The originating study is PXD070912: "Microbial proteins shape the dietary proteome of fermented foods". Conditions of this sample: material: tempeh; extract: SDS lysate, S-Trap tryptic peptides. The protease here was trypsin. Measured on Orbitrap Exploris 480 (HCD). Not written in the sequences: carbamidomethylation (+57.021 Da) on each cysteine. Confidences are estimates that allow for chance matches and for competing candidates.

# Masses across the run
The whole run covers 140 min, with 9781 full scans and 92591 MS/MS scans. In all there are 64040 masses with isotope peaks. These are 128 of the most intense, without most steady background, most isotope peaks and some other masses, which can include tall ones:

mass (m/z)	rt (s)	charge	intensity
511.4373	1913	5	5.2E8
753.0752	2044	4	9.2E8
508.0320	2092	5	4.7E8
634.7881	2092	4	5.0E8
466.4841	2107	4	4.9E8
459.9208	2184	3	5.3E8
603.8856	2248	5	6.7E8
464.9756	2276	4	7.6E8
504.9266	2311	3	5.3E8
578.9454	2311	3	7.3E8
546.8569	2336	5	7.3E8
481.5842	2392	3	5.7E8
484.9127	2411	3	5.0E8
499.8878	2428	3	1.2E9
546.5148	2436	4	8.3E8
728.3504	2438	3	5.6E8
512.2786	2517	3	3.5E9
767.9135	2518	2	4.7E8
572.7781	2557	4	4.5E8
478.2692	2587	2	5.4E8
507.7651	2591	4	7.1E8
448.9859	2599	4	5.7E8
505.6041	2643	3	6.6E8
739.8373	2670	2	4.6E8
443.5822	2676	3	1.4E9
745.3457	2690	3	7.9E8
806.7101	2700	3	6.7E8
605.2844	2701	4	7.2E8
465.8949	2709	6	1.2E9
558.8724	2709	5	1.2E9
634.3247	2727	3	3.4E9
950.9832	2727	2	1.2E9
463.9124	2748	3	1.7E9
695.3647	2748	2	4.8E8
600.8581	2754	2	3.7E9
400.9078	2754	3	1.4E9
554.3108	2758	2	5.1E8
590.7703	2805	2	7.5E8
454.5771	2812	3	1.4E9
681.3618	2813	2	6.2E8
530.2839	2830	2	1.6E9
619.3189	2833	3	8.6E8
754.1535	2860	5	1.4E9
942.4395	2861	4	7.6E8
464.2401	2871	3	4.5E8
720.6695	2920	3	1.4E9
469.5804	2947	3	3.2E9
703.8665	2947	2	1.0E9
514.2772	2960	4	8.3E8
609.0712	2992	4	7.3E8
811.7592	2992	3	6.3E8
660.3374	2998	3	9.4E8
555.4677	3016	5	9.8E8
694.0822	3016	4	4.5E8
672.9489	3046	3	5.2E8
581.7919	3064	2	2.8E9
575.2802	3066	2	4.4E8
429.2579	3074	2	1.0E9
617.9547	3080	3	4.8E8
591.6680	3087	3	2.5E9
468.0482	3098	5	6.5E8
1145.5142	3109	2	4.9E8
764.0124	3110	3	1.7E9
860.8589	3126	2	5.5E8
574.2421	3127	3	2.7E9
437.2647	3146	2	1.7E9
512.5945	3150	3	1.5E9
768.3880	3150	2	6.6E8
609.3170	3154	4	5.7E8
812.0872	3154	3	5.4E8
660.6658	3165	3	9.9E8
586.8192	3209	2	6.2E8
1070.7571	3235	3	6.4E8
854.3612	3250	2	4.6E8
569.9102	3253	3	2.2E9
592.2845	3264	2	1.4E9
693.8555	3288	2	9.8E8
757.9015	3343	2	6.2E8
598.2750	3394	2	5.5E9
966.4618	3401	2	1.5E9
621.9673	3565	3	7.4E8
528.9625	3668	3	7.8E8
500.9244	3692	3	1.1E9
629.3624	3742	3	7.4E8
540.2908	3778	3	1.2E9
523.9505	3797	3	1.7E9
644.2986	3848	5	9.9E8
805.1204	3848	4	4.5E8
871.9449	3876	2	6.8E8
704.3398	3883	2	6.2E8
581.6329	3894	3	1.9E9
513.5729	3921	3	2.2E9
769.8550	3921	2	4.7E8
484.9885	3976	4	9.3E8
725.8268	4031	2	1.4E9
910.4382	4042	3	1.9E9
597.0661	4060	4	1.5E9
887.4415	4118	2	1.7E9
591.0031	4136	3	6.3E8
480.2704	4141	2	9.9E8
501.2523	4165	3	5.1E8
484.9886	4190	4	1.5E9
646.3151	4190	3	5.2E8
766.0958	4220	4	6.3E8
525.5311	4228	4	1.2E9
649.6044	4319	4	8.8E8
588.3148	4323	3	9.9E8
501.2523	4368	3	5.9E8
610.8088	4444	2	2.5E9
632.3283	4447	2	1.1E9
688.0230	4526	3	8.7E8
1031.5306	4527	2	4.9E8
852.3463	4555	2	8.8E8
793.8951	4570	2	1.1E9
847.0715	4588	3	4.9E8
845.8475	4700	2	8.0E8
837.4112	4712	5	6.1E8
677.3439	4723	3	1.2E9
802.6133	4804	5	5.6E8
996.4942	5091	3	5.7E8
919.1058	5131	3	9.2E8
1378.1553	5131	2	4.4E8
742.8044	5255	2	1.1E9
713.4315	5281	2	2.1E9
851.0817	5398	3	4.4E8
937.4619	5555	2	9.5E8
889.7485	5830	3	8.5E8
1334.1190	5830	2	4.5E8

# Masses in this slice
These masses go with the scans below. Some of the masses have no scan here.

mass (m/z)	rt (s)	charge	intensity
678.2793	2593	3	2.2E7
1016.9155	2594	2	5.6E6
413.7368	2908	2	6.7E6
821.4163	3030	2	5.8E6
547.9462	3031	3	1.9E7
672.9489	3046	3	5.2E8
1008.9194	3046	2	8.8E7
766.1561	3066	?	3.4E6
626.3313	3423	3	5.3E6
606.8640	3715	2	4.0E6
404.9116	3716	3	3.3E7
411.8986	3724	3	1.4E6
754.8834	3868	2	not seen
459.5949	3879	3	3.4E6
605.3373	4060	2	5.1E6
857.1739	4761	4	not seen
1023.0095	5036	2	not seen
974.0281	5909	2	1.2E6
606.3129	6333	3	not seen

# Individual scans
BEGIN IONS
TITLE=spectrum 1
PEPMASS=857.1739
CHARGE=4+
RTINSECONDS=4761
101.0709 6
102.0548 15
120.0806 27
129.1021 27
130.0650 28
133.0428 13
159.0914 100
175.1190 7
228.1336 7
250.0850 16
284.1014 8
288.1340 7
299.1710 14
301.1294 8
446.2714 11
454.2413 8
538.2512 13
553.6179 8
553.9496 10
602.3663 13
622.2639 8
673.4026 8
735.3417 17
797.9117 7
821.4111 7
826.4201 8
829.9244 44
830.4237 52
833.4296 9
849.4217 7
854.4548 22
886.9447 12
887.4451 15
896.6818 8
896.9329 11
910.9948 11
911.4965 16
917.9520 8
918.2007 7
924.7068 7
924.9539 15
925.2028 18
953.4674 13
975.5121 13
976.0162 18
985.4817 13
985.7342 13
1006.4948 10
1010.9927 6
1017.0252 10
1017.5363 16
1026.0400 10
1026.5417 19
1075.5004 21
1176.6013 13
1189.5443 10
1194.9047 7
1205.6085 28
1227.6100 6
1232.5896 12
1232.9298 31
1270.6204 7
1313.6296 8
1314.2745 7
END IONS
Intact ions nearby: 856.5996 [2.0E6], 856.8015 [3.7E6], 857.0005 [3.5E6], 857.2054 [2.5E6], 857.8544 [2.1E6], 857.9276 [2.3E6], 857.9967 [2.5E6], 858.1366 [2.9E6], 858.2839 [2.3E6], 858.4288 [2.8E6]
What each peak is:
250.0850 y2
622.2639 y5
1075.5004 y9
538.2512 y9(2+)
1189.5443 y10
228.1336 b2
299.1710 b3
797.9117 b15(2+)
854.4548 b16(2+)
910.9948 b17(2+)
975.5121 b18(2+)
1026.0400 b19(2+)
1017.0252 b19-18(2+)
454.2413 int(PNNK)
101.0709 Imm-Q
102.0548 Imm-E
120.0806 Imm-F
133.0428 Imm-C(cam)
159.0914 Imm-W
911.4965 b17(2+) iso1
976.0162 b18(2+) iso1
1026.5417 b19(2+) iso1
ID: LNALKPDNRIESEGGLIETWNPNNKPFQCA
Estimated probability: 0.90

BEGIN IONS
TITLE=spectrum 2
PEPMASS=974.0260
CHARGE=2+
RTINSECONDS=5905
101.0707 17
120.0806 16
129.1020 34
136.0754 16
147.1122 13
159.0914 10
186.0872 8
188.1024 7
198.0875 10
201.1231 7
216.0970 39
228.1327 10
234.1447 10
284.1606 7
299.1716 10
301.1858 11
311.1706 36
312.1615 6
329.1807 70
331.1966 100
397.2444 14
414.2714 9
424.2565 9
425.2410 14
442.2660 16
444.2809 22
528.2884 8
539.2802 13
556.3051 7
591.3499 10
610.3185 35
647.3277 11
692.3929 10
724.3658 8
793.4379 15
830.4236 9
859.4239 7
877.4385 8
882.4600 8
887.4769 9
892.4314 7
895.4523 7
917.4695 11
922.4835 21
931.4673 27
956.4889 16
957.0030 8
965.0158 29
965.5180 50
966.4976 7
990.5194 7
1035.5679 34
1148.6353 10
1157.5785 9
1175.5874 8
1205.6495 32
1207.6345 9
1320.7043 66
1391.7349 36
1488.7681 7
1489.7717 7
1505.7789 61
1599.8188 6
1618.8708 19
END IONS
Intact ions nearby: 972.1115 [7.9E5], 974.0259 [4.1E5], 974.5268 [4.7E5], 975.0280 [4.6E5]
What each peak is:
147.1122 y1
234.1447 y2
331.1966 y3
444.2809 y4
591.3499 y5
692.3929 y6
793.4379 y7
922.4835 y8
1035.5679 y9
1148.6353 y10
1320.7043 y12
1391.7349 y13
1505.7789 y14
1618.8708 y15
216.0970 b2
329.1807 b3
442.2660 b4
556.3051 b5
129.1020 y1-18
1488.7681 y14-17
198.0875 b2-18
311.1706 b3-18
424.2565 b4-18
425.2410 b4-17
539.2802 b5-17
610.3185 b6-17
724.3658 b7-18
895.4523 b9-17
1599.8188 b15-17
101.0707 a1
188.1024 a2
301.1858 a3
414.2714 a4
965.0158 precursor-18(2+)
965.5180 precursor-17(2+)
186.0872 int(NA)
201.1231 int(SL)
228.1327 int(IN)
299.1716 int(INA)
120.0806 Imm-F
1489.7717 y14-17 iso1
ID: QSLINAN[+0.9840]GIIETTFLPSK
Estimated probability: 0.98

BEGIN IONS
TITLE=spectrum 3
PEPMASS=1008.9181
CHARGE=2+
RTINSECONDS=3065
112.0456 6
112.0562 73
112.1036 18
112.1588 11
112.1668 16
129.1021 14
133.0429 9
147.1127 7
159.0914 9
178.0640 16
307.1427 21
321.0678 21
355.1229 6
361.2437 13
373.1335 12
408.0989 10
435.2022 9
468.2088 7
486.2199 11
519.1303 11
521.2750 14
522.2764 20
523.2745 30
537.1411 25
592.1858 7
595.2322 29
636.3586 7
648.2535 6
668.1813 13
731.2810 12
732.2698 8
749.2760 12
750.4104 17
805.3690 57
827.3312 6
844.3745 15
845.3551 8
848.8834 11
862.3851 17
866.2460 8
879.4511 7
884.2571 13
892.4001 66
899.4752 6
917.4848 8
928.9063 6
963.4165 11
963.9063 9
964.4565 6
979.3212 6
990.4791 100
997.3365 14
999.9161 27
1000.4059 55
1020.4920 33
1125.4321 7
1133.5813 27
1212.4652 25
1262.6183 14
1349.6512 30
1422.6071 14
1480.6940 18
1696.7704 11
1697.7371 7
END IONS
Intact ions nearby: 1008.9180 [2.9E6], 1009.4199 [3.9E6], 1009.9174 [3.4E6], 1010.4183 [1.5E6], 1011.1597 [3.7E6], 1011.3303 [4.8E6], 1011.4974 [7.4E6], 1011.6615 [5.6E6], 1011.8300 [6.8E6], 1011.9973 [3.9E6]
What each peak is:
147.1127 y1
307.1427 y2
435.2022 y3
595.2322 y4
805.3690 y6
892.4001 y7
1020.4920 y8
1133.5813 y9
1262.6183 y10
1349.6512 y11
1480.6940 y12
1696.7704 y14
848.8834 y14(2+)
928.9063 y15(2+)
321.0678 b2
408.0989 b3
537.1411 b4
668.1813 b5
884.2571 b7
997.3365 b8
1125.4321 b9
1212.4652 b10
1422.6071 b12
129.1021 y1-18
519.1303 b4-18
866.2460 b7-18
979.3212 b8-18
133.0429 a1
999.9161 precursor-18(2+)
1000.4059 precursor-17(2+)
ID: CCSEMSELKSPICQCK
Estimated probability: 0.99

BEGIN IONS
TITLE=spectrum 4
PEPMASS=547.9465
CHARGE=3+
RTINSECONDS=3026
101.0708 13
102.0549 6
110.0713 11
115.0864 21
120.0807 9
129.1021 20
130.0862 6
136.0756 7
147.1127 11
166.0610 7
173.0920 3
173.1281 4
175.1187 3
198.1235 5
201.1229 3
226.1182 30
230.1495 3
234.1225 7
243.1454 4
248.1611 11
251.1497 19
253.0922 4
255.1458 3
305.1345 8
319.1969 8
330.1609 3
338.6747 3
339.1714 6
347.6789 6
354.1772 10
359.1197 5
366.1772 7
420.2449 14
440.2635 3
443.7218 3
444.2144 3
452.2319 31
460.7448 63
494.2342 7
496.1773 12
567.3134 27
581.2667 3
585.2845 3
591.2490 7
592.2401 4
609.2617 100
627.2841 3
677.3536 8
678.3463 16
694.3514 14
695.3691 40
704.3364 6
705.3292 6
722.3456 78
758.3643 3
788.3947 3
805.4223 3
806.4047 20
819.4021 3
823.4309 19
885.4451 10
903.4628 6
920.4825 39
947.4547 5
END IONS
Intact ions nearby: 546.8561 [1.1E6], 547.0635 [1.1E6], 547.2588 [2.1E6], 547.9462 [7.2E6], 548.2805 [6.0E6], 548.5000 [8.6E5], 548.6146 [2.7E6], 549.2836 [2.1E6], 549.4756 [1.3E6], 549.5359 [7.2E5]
What each peak is:
147.1127 y1
248.1611 y2
319.1969 y3
420.2449 y4
567.3134 y5
695.3691 y6
823.4309 y7
920.4825 y8
460.7448 y8(2+)
251.1497 b2
366.1772 b3
494.2342 b4
609.2617 b5
305.1345 b5(2+)
722.3456 b6
819.4021 b7
947.4547 b8
129.1021 y1-18
130.0862 y1-17
230.1495 y2-18
678.3463 y6-17
805.4223 y7-18
806.4047 y7-17
903.4628 y8-17
452.2319 y8-17(2+)
591.2490 b5-18
592.2401 b5-17
704.3364 b6-18
581.2667 a5
694.3514 a6
173.0920 int(TA)
198.1235 int(PQ-28)
226.1182 int(PQ)
253.0922 int(HD)
354.1772 int(PQQ)
359.1197 int(DQD)
496.1773 int(HDQD)
101.0708 Imm-Q
110.0713 Imm-H
120.0807 Imm-F
ID: IHDQDLPQQFTATK
Estimated probability: 0.99

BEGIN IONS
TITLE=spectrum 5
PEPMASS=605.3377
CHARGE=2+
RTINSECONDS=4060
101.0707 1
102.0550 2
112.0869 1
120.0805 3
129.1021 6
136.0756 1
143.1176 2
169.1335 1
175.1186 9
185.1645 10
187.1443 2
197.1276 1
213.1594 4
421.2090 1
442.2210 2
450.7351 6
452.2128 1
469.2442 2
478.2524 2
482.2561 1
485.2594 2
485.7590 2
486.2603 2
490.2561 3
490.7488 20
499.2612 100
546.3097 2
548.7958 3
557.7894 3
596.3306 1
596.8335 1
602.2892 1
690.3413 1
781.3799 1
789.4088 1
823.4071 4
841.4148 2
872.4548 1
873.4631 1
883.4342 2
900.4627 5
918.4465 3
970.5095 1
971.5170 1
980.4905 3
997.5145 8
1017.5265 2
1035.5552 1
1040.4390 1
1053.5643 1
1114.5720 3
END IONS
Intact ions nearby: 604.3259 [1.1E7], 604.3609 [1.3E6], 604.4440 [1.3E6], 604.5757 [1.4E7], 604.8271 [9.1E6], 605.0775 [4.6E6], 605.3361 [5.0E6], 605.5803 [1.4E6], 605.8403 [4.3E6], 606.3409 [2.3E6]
What each peak is:
175.1186 y1
546.3097 y4
900.4627 y7
450.7351 y7(2+)
997.5145 y8
499.2612 y8(2+)
548.7958 y9(2+)
213.1594 b2
1035.5552 b9
883.4342 y7-17
442.2210 y7-17(2+)
980.4905 y8-17
490.2561 y8-18(2+)
490.7488 y8-17(2+)
185.1645 a2
596.3306 precursor-18(2+)
169.1335 int(VP-28)
197.1276 int(VP)
452.2128 int(PPQE)
101.0707 Imm-Q
102.0550 Imm-E
112.0869 Imm-R-17
596.8335 precursor-18(2+) iso1
ID: LVPPQESQRR
Estimated probability: 0.99

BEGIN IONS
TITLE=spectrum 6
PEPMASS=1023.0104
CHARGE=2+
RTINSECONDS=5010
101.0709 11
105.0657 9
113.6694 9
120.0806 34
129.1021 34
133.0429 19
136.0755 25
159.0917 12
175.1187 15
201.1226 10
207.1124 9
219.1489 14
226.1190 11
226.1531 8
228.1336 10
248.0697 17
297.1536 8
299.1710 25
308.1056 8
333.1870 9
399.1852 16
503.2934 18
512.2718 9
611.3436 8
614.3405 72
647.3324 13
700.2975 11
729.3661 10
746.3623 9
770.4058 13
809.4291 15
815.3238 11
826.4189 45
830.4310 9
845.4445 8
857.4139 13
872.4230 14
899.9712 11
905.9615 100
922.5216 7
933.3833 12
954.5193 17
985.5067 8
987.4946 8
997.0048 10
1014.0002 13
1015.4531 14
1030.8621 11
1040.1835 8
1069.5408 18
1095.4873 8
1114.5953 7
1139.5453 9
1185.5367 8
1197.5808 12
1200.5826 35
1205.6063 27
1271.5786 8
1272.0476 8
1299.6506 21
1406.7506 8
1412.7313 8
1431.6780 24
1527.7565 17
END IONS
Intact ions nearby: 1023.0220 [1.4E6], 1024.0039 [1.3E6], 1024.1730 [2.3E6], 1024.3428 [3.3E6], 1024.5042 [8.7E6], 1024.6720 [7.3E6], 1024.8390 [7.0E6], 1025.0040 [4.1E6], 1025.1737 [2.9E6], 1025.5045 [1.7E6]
What each peak is: nothing assigned
ID: not identified

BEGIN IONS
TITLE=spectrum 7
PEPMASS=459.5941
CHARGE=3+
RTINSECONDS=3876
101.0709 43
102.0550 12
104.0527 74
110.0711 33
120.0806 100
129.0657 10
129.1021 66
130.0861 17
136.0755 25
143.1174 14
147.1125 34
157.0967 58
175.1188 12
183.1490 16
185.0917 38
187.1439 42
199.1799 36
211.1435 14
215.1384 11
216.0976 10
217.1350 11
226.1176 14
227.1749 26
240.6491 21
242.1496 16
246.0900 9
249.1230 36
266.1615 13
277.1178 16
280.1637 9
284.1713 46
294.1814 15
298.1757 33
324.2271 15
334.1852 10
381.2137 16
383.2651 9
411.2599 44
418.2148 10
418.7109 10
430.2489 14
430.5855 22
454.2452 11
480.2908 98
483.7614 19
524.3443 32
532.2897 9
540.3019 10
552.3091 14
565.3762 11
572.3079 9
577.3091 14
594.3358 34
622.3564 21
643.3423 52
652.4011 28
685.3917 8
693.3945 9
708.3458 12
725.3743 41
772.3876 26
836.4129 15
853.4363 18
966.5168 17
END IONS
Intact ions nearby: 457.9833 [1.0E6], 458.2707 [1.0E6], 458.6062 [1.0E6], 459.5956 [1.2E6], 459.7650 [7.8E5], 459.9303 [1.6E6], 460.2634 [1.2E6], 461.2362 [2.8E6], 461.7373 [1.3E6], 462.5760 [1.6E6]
What each peak is:
147.1125 y1
284.1713 y2
480.2908 y4
240.6491 y4(2+)
594.3358 y5
725.3743 y6
853.4363 y7
966.5168 y8
483.7614 y8(2+)
540.3019 y9(2+)
430.5855 y11(3+)
185.0917 b2
298.1757 b3
411.2599 b4
524.3443 b5
652.4011 b6
129.1021 y1-18
130.0861 y1-17
266.1615 y2-18
577.3091 y5-17
708.3458 y6-17
836.4129 y7-17
418.7109 y7-17(2+)
280.1637 b3-18
157.0967 a2
383.2651 a4
183.1490 int(PL-28)
199.1799 int(LL-28)
211.1435 int(PL)
227.1749 int(LL)
242.1496 int(LQ)
246.0900 int(MN)
324.2271 int(PLL)
334.1852 int(PVH)
101.0709 Imm-Q
104.0527 Imm-M
110.0711 Imm-H
ID: SPLLLQMNPVHK
Estimated probability: 0.99

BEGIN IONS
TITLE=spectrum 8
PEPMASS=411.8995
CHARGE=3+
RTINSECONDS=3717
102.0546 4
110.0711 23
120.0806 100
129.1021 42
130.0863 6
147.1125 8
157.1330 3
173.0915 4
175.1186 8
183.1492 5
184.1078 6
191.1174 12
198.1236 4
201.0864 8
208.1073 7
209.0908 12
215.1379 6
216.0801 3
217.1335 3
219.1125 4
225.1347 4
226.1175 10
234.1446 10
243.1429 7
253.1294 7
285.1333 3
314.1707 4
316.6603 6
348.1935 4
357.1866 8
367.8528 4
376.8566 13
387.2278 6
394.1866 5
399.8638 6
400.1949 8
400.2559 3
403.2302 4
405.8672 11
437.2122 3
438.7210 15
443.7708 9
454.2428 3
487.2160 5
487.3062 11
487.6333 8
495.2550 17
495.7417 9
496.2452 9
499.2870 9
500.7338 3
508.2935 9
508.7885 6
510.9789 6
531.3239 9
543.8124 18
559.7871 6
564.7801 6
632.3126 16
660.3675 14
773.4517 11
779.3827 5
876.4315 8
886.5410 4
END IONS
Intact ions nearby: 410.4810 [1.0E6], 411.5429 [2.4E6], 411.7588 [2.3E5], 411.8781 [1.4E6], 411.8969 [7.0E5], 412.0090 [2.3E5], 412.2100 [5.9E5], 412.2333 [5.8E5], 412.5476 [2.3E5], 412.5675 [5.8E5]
What each peak is:
175.1186 y1
403.2302 y3
773.4517 y6
387.2278 y6(2+)
886.5410 y7
443.7708 y7(2+)
508.2935 y8(2+)
543.8124 y9(2+)
219.1125 b2
499.2870 y8-18(2+)
191.1174 a2
314.1707 int(AEL)
102.0546 Imm-E
120.0806 Imm-F
ID: FAELVTK[+42.0106]IDR
Estimated probability: 0.50
Next best: something else, 0.50
Further peaks fit a co-eluting peptide: NKNPFHFNSK (3+), giving y1 147.1125, y2 234.1446, b2 243.1429, b3 357.1866, b4 454.2428, y4 495.2550, y5 632.3126, y6 779.3827, y7 876.4315

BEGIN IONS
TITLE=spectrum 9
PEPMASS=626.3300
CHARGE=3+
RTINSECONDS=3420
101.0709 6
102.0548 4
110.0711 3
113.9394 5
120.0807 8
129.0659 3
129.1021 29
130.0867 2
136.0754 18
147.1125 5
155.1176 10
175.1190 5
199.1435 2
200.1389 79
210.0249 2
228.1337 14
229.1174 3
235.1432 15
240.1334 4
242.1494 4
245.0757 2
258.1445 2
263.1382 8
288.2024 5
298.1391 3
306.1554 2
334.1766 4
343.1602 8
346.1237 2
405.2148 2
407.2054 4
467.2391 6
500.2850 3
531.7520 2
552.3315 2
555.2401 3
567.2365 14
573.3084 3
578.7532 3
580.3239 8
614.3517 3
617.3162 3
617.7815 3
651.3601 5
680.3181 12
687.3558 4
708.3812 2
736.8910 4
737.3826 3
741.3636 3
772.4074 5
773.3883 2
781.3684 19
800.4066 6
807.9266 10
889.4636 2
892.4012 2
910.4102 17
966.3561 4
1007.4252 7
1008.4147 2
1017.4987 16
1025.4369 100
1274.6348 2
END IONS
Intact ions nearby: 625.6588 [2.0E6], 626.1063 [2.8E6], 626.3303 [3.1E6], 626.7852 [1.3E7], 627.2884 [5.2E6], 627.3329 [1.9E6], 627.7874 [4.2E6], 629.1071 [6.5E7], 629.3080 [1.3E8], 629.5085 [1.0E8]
What each peak is:
147.1125 y1
500.2850 y5
1017.4987 y10
1274.6348 y12
687.3558 y13(2+)
736.8910 y14(2+)
772.4074 y15(2+)
807.9266 y16(2+)
889.4636 y17(2+)
263.1382 b2
334.1766 b3
405.2148 b4
129.1021 y1-18
130.0867 y1-17
200.1389 y2-18
235.1432 a2
242.1494 int(AAV)
102.0548 Imm-E
120.0807 Imm-F
136.0754 Imm-Y
ID: VYAAVVEKPGDTFPNAAK
Estimated probability: 0.99

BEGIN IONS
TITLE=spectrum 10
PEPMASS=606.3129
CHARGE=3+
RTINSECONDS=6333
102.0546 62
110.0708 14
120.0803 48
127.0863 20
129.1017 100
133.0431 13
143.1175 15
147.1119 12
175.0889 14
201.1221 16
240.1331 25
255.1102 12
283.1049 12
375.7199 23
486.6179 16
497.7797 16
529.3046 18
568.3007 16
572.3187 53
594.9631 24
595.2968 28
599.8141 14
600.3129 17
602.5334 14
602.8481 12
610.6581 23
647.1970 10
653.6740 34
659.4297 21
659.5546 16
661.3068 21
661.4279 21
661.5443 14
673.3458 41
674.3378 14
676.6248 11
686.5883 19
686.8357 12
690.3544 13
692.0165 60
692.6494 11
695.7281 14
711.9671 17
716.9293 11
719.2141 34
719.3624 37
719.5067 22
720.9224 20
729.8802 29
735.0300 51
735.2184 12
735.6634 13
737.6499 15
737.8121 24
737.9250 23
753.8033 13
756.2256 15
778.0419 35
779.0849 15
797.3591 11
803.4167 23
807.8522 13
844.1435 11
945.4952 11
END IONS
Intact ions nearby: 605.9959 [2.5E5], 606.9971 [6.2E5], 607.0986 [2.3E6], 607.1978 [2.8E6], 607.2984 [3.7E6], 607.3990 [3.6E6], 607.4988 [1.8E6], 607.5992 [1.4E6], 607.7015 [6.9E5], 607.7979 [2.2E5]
What each peak is: nothing assigned
ID: unknown

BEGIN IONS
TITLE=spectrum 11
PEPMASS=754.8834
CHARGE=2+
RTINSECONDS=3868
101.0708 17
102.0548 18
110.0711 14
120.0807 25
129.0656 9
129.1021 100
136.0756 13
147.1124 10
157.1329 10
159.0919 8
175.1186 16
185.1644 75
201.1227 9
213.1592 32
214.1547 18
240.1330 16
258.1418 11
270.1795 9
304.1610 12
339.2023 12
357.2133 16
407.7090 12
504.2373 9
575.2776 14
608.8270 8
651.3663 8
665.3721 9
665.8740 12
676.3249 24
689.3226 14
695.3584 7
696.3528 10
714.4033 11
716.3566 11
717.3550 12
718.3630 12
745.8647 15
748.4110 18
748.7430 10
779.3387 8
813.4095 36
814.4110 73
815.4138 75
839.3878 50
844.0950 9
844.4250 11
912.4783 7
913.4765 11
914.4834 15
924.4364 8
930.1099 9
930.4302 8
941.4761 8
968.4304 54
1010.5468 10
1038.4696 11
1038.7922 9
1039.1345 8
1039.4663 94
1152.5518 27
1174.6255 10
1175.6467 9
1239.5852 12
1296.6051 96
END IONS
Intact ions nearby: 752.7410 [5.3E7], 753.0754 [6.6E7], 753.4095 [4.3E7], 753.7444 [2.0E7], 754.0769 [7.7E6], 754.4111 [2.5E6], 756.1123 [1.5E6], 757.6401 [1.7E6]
What each peak is:
175.1186 y1
304.1610 y2
504.2373 y4
575.2776 y5
676.3249 y6
839.3878 y7
968.4304 y8
1039.4663 y9
1152.5518 y10
1239.5852 y11
1296.6051 y12
213.1592 b2
270.1795 b3
357.2133 b4
339.2023 b4-18
185.1644 a2
201.1227 int(SL)
102.0548 Imm-E
136.0756 Imm-Y
ID: VIGSLAEYTAAEER
Estimated probability: 0.99

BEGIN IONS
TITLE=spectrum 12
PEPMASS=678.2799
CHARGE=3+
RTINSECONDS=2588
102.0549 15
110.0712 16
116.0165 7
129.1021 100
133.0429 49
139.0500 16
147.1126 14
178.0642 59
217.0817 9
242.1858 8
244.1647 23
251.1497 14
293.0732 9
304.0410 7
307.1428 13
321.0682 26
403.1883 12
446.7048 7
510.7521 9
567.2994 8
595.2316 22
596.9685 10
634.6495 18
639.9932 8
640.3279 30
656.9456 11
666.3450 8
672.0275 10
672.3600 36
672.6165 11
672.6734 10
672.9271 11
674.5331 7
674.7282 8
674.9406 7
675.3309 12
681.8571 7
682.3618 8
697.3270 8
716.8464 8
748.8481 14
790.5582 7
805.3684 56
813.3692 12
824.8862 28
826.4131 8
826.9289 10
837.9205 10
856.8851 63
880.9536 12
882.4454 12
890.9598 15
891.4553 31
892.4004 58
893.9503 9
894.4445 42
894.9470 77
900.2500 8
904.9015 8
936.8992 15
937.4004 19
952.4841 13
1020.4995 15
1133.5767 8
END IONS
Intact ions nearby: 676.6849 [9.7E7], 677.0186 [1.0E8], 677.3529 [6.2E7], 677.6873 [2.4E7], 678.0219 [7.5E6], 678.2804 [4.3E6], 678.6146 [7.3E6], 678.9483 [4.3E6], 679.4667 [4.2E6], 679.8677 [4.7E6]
Against scan 3, this peptide measures about 16.00 Da heavier. Shared peaks include that scan's b2, y1, y2, y4, y6, y7, y8 and y9. Shifted by that mass, divided by the ion's charge: scan 3's b7 to 900.2500, y14(2+) to 856.8851, y15(2+) to 936.8992.
What each peak is:
147.1126 y1
307.1428 y2
595.2316 y4
805.3684 y6
403.1883 y6(2+)
892.4004 y7
446.7048 y7(2+)
1020.4995 y8
510.7521 y8(2+)
1133.5767 y9
675.3309 y11(2+)
748.8481 y12(2+)
813.3692 y13(2+)
856.8851 y14(2+)
936.8992 y15(2+)
321.0682 b2
900.2500 b7
129.1021 y1-18
716.8464 y12-64(2+)
824.8862 y14-64(2+)
904.9015 y15-64(2+)
133.0429 a1
293.0732 a2
656.9456 precursor-64(3+)
102.0549 Imm-E
937.4004 y15(2+) iso1
ID: CCSEM[+15.9949]SELKSPICQCK
Estimated probability: 0.99

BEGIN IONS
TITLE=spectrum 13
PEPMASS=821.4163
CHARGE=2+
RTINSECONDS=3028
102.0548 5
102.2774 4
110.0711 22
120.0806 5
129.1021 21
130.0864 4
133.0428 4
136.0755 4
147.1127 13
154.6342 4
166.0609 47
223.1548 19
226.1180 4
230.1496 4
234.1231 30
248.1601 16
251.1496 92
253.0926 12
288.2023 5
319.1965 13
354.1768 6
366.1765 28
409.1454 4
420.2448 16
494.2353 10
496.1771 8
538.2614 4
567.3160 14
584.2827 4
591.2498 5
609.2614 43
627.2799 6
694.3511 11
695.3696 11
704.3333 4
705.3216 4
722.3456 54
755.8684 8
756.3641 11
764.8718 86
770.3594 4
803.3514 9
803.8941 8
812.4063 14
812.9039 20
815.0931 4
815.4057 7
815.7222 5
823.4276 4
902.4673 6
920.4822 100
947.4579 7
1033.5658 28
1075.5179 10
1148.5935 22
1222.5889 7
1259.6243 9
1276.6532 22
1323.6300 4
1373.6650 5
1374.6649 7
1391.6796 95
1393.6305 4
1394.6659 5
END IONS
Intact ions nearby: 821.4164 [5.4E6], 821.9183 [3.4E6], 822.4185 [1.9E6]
The same neutral mass as scan 4, in a different charge state and at about the same time. Shared peaks include scan 4's y1, y2, y3, y4, y5, y6, y7 and y8.
What each peak is:
147.1127 y1
248.1601 y2
319.1965 y3
420.2448 y4
567.3160 y5
695.3696 y6
823.4276 y7
920.4822 y8
1033.5658 y9
1148.5935 y10
1276.6532 y11
1391.6796 y12
764.8718 y13(2+)
251.1496 b2
366.1765 b3
494.2353 b4
609.2614 b5
722.3456 b6
947.4579 b8
1075.5179 b9
538.2614 b9(2+)
1222.5889 b10
1323.6300 b11
1394.6659 b12
129.1021 y1-18
130.0864 y1-17
230.1496 y2-18
902.4673 y8-18
1259.6243 y11-17
1373.6650 y12-18
755.8684 y13-18(2+)
756.3641 y13-17(2+)
591.2498 b5-18
704.3333 b6-18
705.3216 b6-17
223.1548 a2
694.3511 a6
812.4063 precursor-18(2+)
812.9039 precursor-17(2+)
226.1180 int(PQ)
253.0926 int(HD)
354.1768 int(PQQ)
496.1771 int(HDQD)
110.0711 Imm-H
120.0806 Imm-F
1374.6649 y12-18 iso1
ID: IHDQDLPQQFTATK
Estimated probability: 0.99

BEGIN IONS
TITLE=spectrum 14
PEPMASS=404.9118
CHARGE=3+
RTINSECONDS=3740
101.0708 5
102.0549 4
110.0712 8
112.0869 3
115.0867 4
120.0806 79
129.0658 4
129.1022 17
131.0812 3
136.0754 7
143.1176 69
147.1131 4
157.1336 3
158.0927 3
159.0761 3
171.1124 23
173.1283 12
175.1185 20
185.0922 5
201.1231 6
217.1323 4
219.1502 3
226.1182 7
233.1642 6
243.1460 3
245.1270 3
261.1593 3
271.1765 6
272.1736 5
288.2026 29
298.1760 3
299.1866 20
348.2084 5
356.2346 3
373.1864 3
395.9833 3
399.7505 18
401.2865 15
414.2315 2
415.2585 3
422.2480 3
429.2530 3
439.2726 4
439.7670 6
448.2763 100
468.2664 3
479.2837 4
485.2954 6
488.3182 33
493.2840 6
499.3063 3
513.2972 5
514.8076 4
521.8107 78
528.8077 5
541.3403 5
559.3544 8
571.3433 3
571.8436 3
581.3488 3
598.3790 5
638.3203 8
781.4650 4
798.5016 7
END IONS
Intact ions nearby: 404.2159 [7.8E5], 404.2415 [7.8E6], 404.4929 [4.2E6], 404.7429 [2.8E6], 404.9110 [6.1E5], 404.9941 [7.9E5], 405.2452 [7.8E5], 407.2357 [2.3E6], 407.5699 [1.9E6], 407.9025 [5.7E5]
What each peak is:
175.1185 y1
272.1736 y2
485.2954 y4
598.3790 y5
356.2346 y6(2+)
798.5016 y7
399.7505 y7(2+)
448.2763 y8(2+)
299.1866 y8(3+)
521.8107 y9(2+)
348.2084 y9(3+)
571.3433 y10(2+)
171.1124 b2
158.0927 y1-17
468.2664 y4-17
581.3488 y5-17
781.4650 y7-17
439.2726 y8-18(2+)
439.7670 y8-17(2+)
513.2972 y9-17(2+)
143.1176 a2
173.1283 int(SI-28)
185.0922 int(PS)
201.1231 int(SI)
217.1323 int(FP-28)
245.1270 int(FP)
298.1760 int(PSI)
112.0869 Imm-R-17
120.0806 Imm-F
571.8436 y10(2+) iso1
ID: AVFPSIIGRPR
Estimated probability: 0.99

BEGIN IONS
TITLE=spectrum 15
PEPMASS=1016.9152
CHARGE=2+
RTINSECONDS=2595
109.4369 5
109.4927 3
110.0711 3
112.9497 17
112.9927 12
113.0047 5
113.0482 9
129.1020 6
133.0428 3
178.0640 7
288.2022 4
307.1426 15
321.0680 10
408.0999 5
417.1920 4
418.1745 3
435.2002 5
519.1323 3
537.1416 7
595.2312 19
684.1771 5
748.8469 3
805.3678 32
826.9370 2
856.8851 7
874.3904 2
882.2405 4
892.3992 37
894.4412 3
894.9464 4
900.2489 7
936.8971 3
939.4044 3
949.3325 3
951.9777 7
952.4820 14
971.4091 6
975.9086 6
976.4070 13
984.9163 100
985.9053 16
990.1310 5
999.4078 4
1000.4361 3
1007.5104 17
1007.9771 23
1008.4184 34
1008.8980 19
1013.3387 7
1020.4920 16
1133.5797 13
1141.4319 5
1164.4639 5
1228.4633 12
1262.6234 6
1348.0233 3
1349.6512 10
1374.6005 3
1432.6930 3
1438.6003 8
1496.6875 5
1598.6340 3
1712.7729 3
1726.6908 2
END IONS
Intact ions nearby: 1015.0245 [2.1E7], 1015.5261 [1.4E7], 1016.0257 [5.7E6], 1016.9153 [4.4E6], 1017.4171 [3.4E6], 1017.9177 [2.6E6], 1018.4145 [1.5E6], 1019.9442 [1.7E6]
Same neutral mass as scan 12, in a different charge state and at about the same time. Recurring here: scan 12's y4, y6, y7, y8, y9, y12(2+), y14(2+) and y15(2+).
What each peak is:
307.1426 y2
435.2002 y3
595.2312 y4
805.3678 y6
892.3992 y7
1020.4920 y8
1133.5797 y9
1262.6234 y10
1349.6512 y11
1496.6875 y12
748.8469 y12(2+)
1712.7729 y14
856.8851 y14(2+)
936.8971 y15(2+)
321.0680 b2
408.0999 b3
537.1416 b4
684.1771 b5
900.2489 b7
1013.3387 b8
1141.4319 b9
1228.4633 b10
1438.6003 b12
1598.6340 b13
1726.6908 b14
129.1020 y1-18
417.1920 y3-18
418.1745 y3-17
874.3904 y7-18
1432.6930 y12-64
519.1323 b4-18
882.2405 b7-18
949.3325 b8-64
1164.4639 b10-64
1374.6005 b12-64
133.0428 a1
984.9163 precursor-64(2+)
ID: CCSEM[+15.9949]SELKSPICQCK
Estimated probability: 0.99

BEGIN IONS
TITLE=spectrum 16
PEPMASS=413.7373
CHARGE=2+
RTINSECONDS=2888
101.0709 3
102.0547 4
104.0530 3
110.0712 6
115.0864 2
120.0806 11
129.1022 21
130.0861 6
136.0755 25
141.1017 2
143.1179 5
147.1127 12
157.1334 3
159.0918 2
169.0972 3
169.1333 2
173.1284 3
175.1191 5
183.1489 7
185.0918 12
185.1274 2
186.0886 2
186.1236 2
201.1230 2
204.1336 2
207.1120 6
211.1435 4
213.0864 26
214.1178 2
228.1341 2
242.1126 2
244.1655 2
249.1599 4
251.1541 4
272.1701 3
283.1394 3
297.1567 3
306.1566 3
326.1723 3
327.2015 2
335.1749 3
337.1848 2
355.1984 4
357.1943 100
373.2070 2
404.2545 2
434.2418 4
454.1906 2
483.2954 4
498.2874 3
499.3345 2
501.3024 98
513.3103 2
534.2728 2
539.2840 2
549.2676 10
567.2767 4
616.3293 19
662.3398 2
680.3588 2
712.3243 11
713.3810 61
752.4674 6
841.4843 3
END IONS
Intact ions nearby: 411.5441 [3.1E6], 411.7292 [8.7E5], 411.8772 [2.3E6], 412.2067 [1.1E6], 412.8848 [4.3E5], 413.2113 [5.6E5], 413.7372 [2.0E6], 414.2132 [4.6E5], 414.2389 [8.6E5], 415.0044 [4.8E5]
What each peak is:
147.1127 y1
404.2545 y4
501.3024 y5
251.1541 y5(2+)
616.3293 y6
713.3810 y7
357.1943 y7(2+)
211.1435 b2
326.1723 b3
567.2767 b6
680.3588 b7
129.1022 y1-18
130.0861 y1-17
483.2954 y5-18
549.2676 b6-18
183.1489 a2
539.2840 a6
173.1284 int(SL-28)
185.0918 int(PD-28)
201.1230 int(SL)
213.0864 int(PD)
242.1126 int(PGS)
355.1984 int(PGSL)
454.1906 int(PDPGS)
ID: IPDPGSLK
Estimated probability: 0.90

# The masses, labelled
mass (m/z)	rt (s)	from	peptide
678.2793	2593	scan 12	CCSEM[+15.9949]SELKSPICQCK
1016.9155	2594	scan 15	CCSEM[+15.9949]SELKSPICQCK
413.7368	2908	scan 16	IPDPGSLK
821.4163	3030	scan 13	IHDQDLPQQFTATK
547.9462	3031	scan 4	IHDQDLPQQFTATK
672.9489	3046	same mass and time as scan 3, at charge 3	CCSEMSELKSPICQCK
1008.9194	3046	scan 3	CCSEMSELKSPICQCK
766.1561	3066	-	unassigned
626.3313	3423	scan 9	VYAAVVEKPGDTFPNAAK
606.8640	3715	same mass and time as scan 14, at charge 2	AVFPSIIGRPR
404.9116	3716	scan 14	AVFPSIIGRPR
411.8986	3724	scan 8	FAELVTK[+42.0106]IDR (only a guess)
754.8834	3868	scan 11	VIGSLAEYTAAEER
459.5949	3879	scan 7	SPLLLQMNPVHK
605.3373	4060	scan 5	LVPPQESQRR
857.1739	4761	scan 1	LNALKPDNRIESEGGLIETWNPNNKPFQCA
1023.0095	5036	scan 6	unassigned
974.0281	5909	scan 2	QSLINAN[+0.9840]GIIETTFLPSK
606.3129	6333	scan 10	unassigned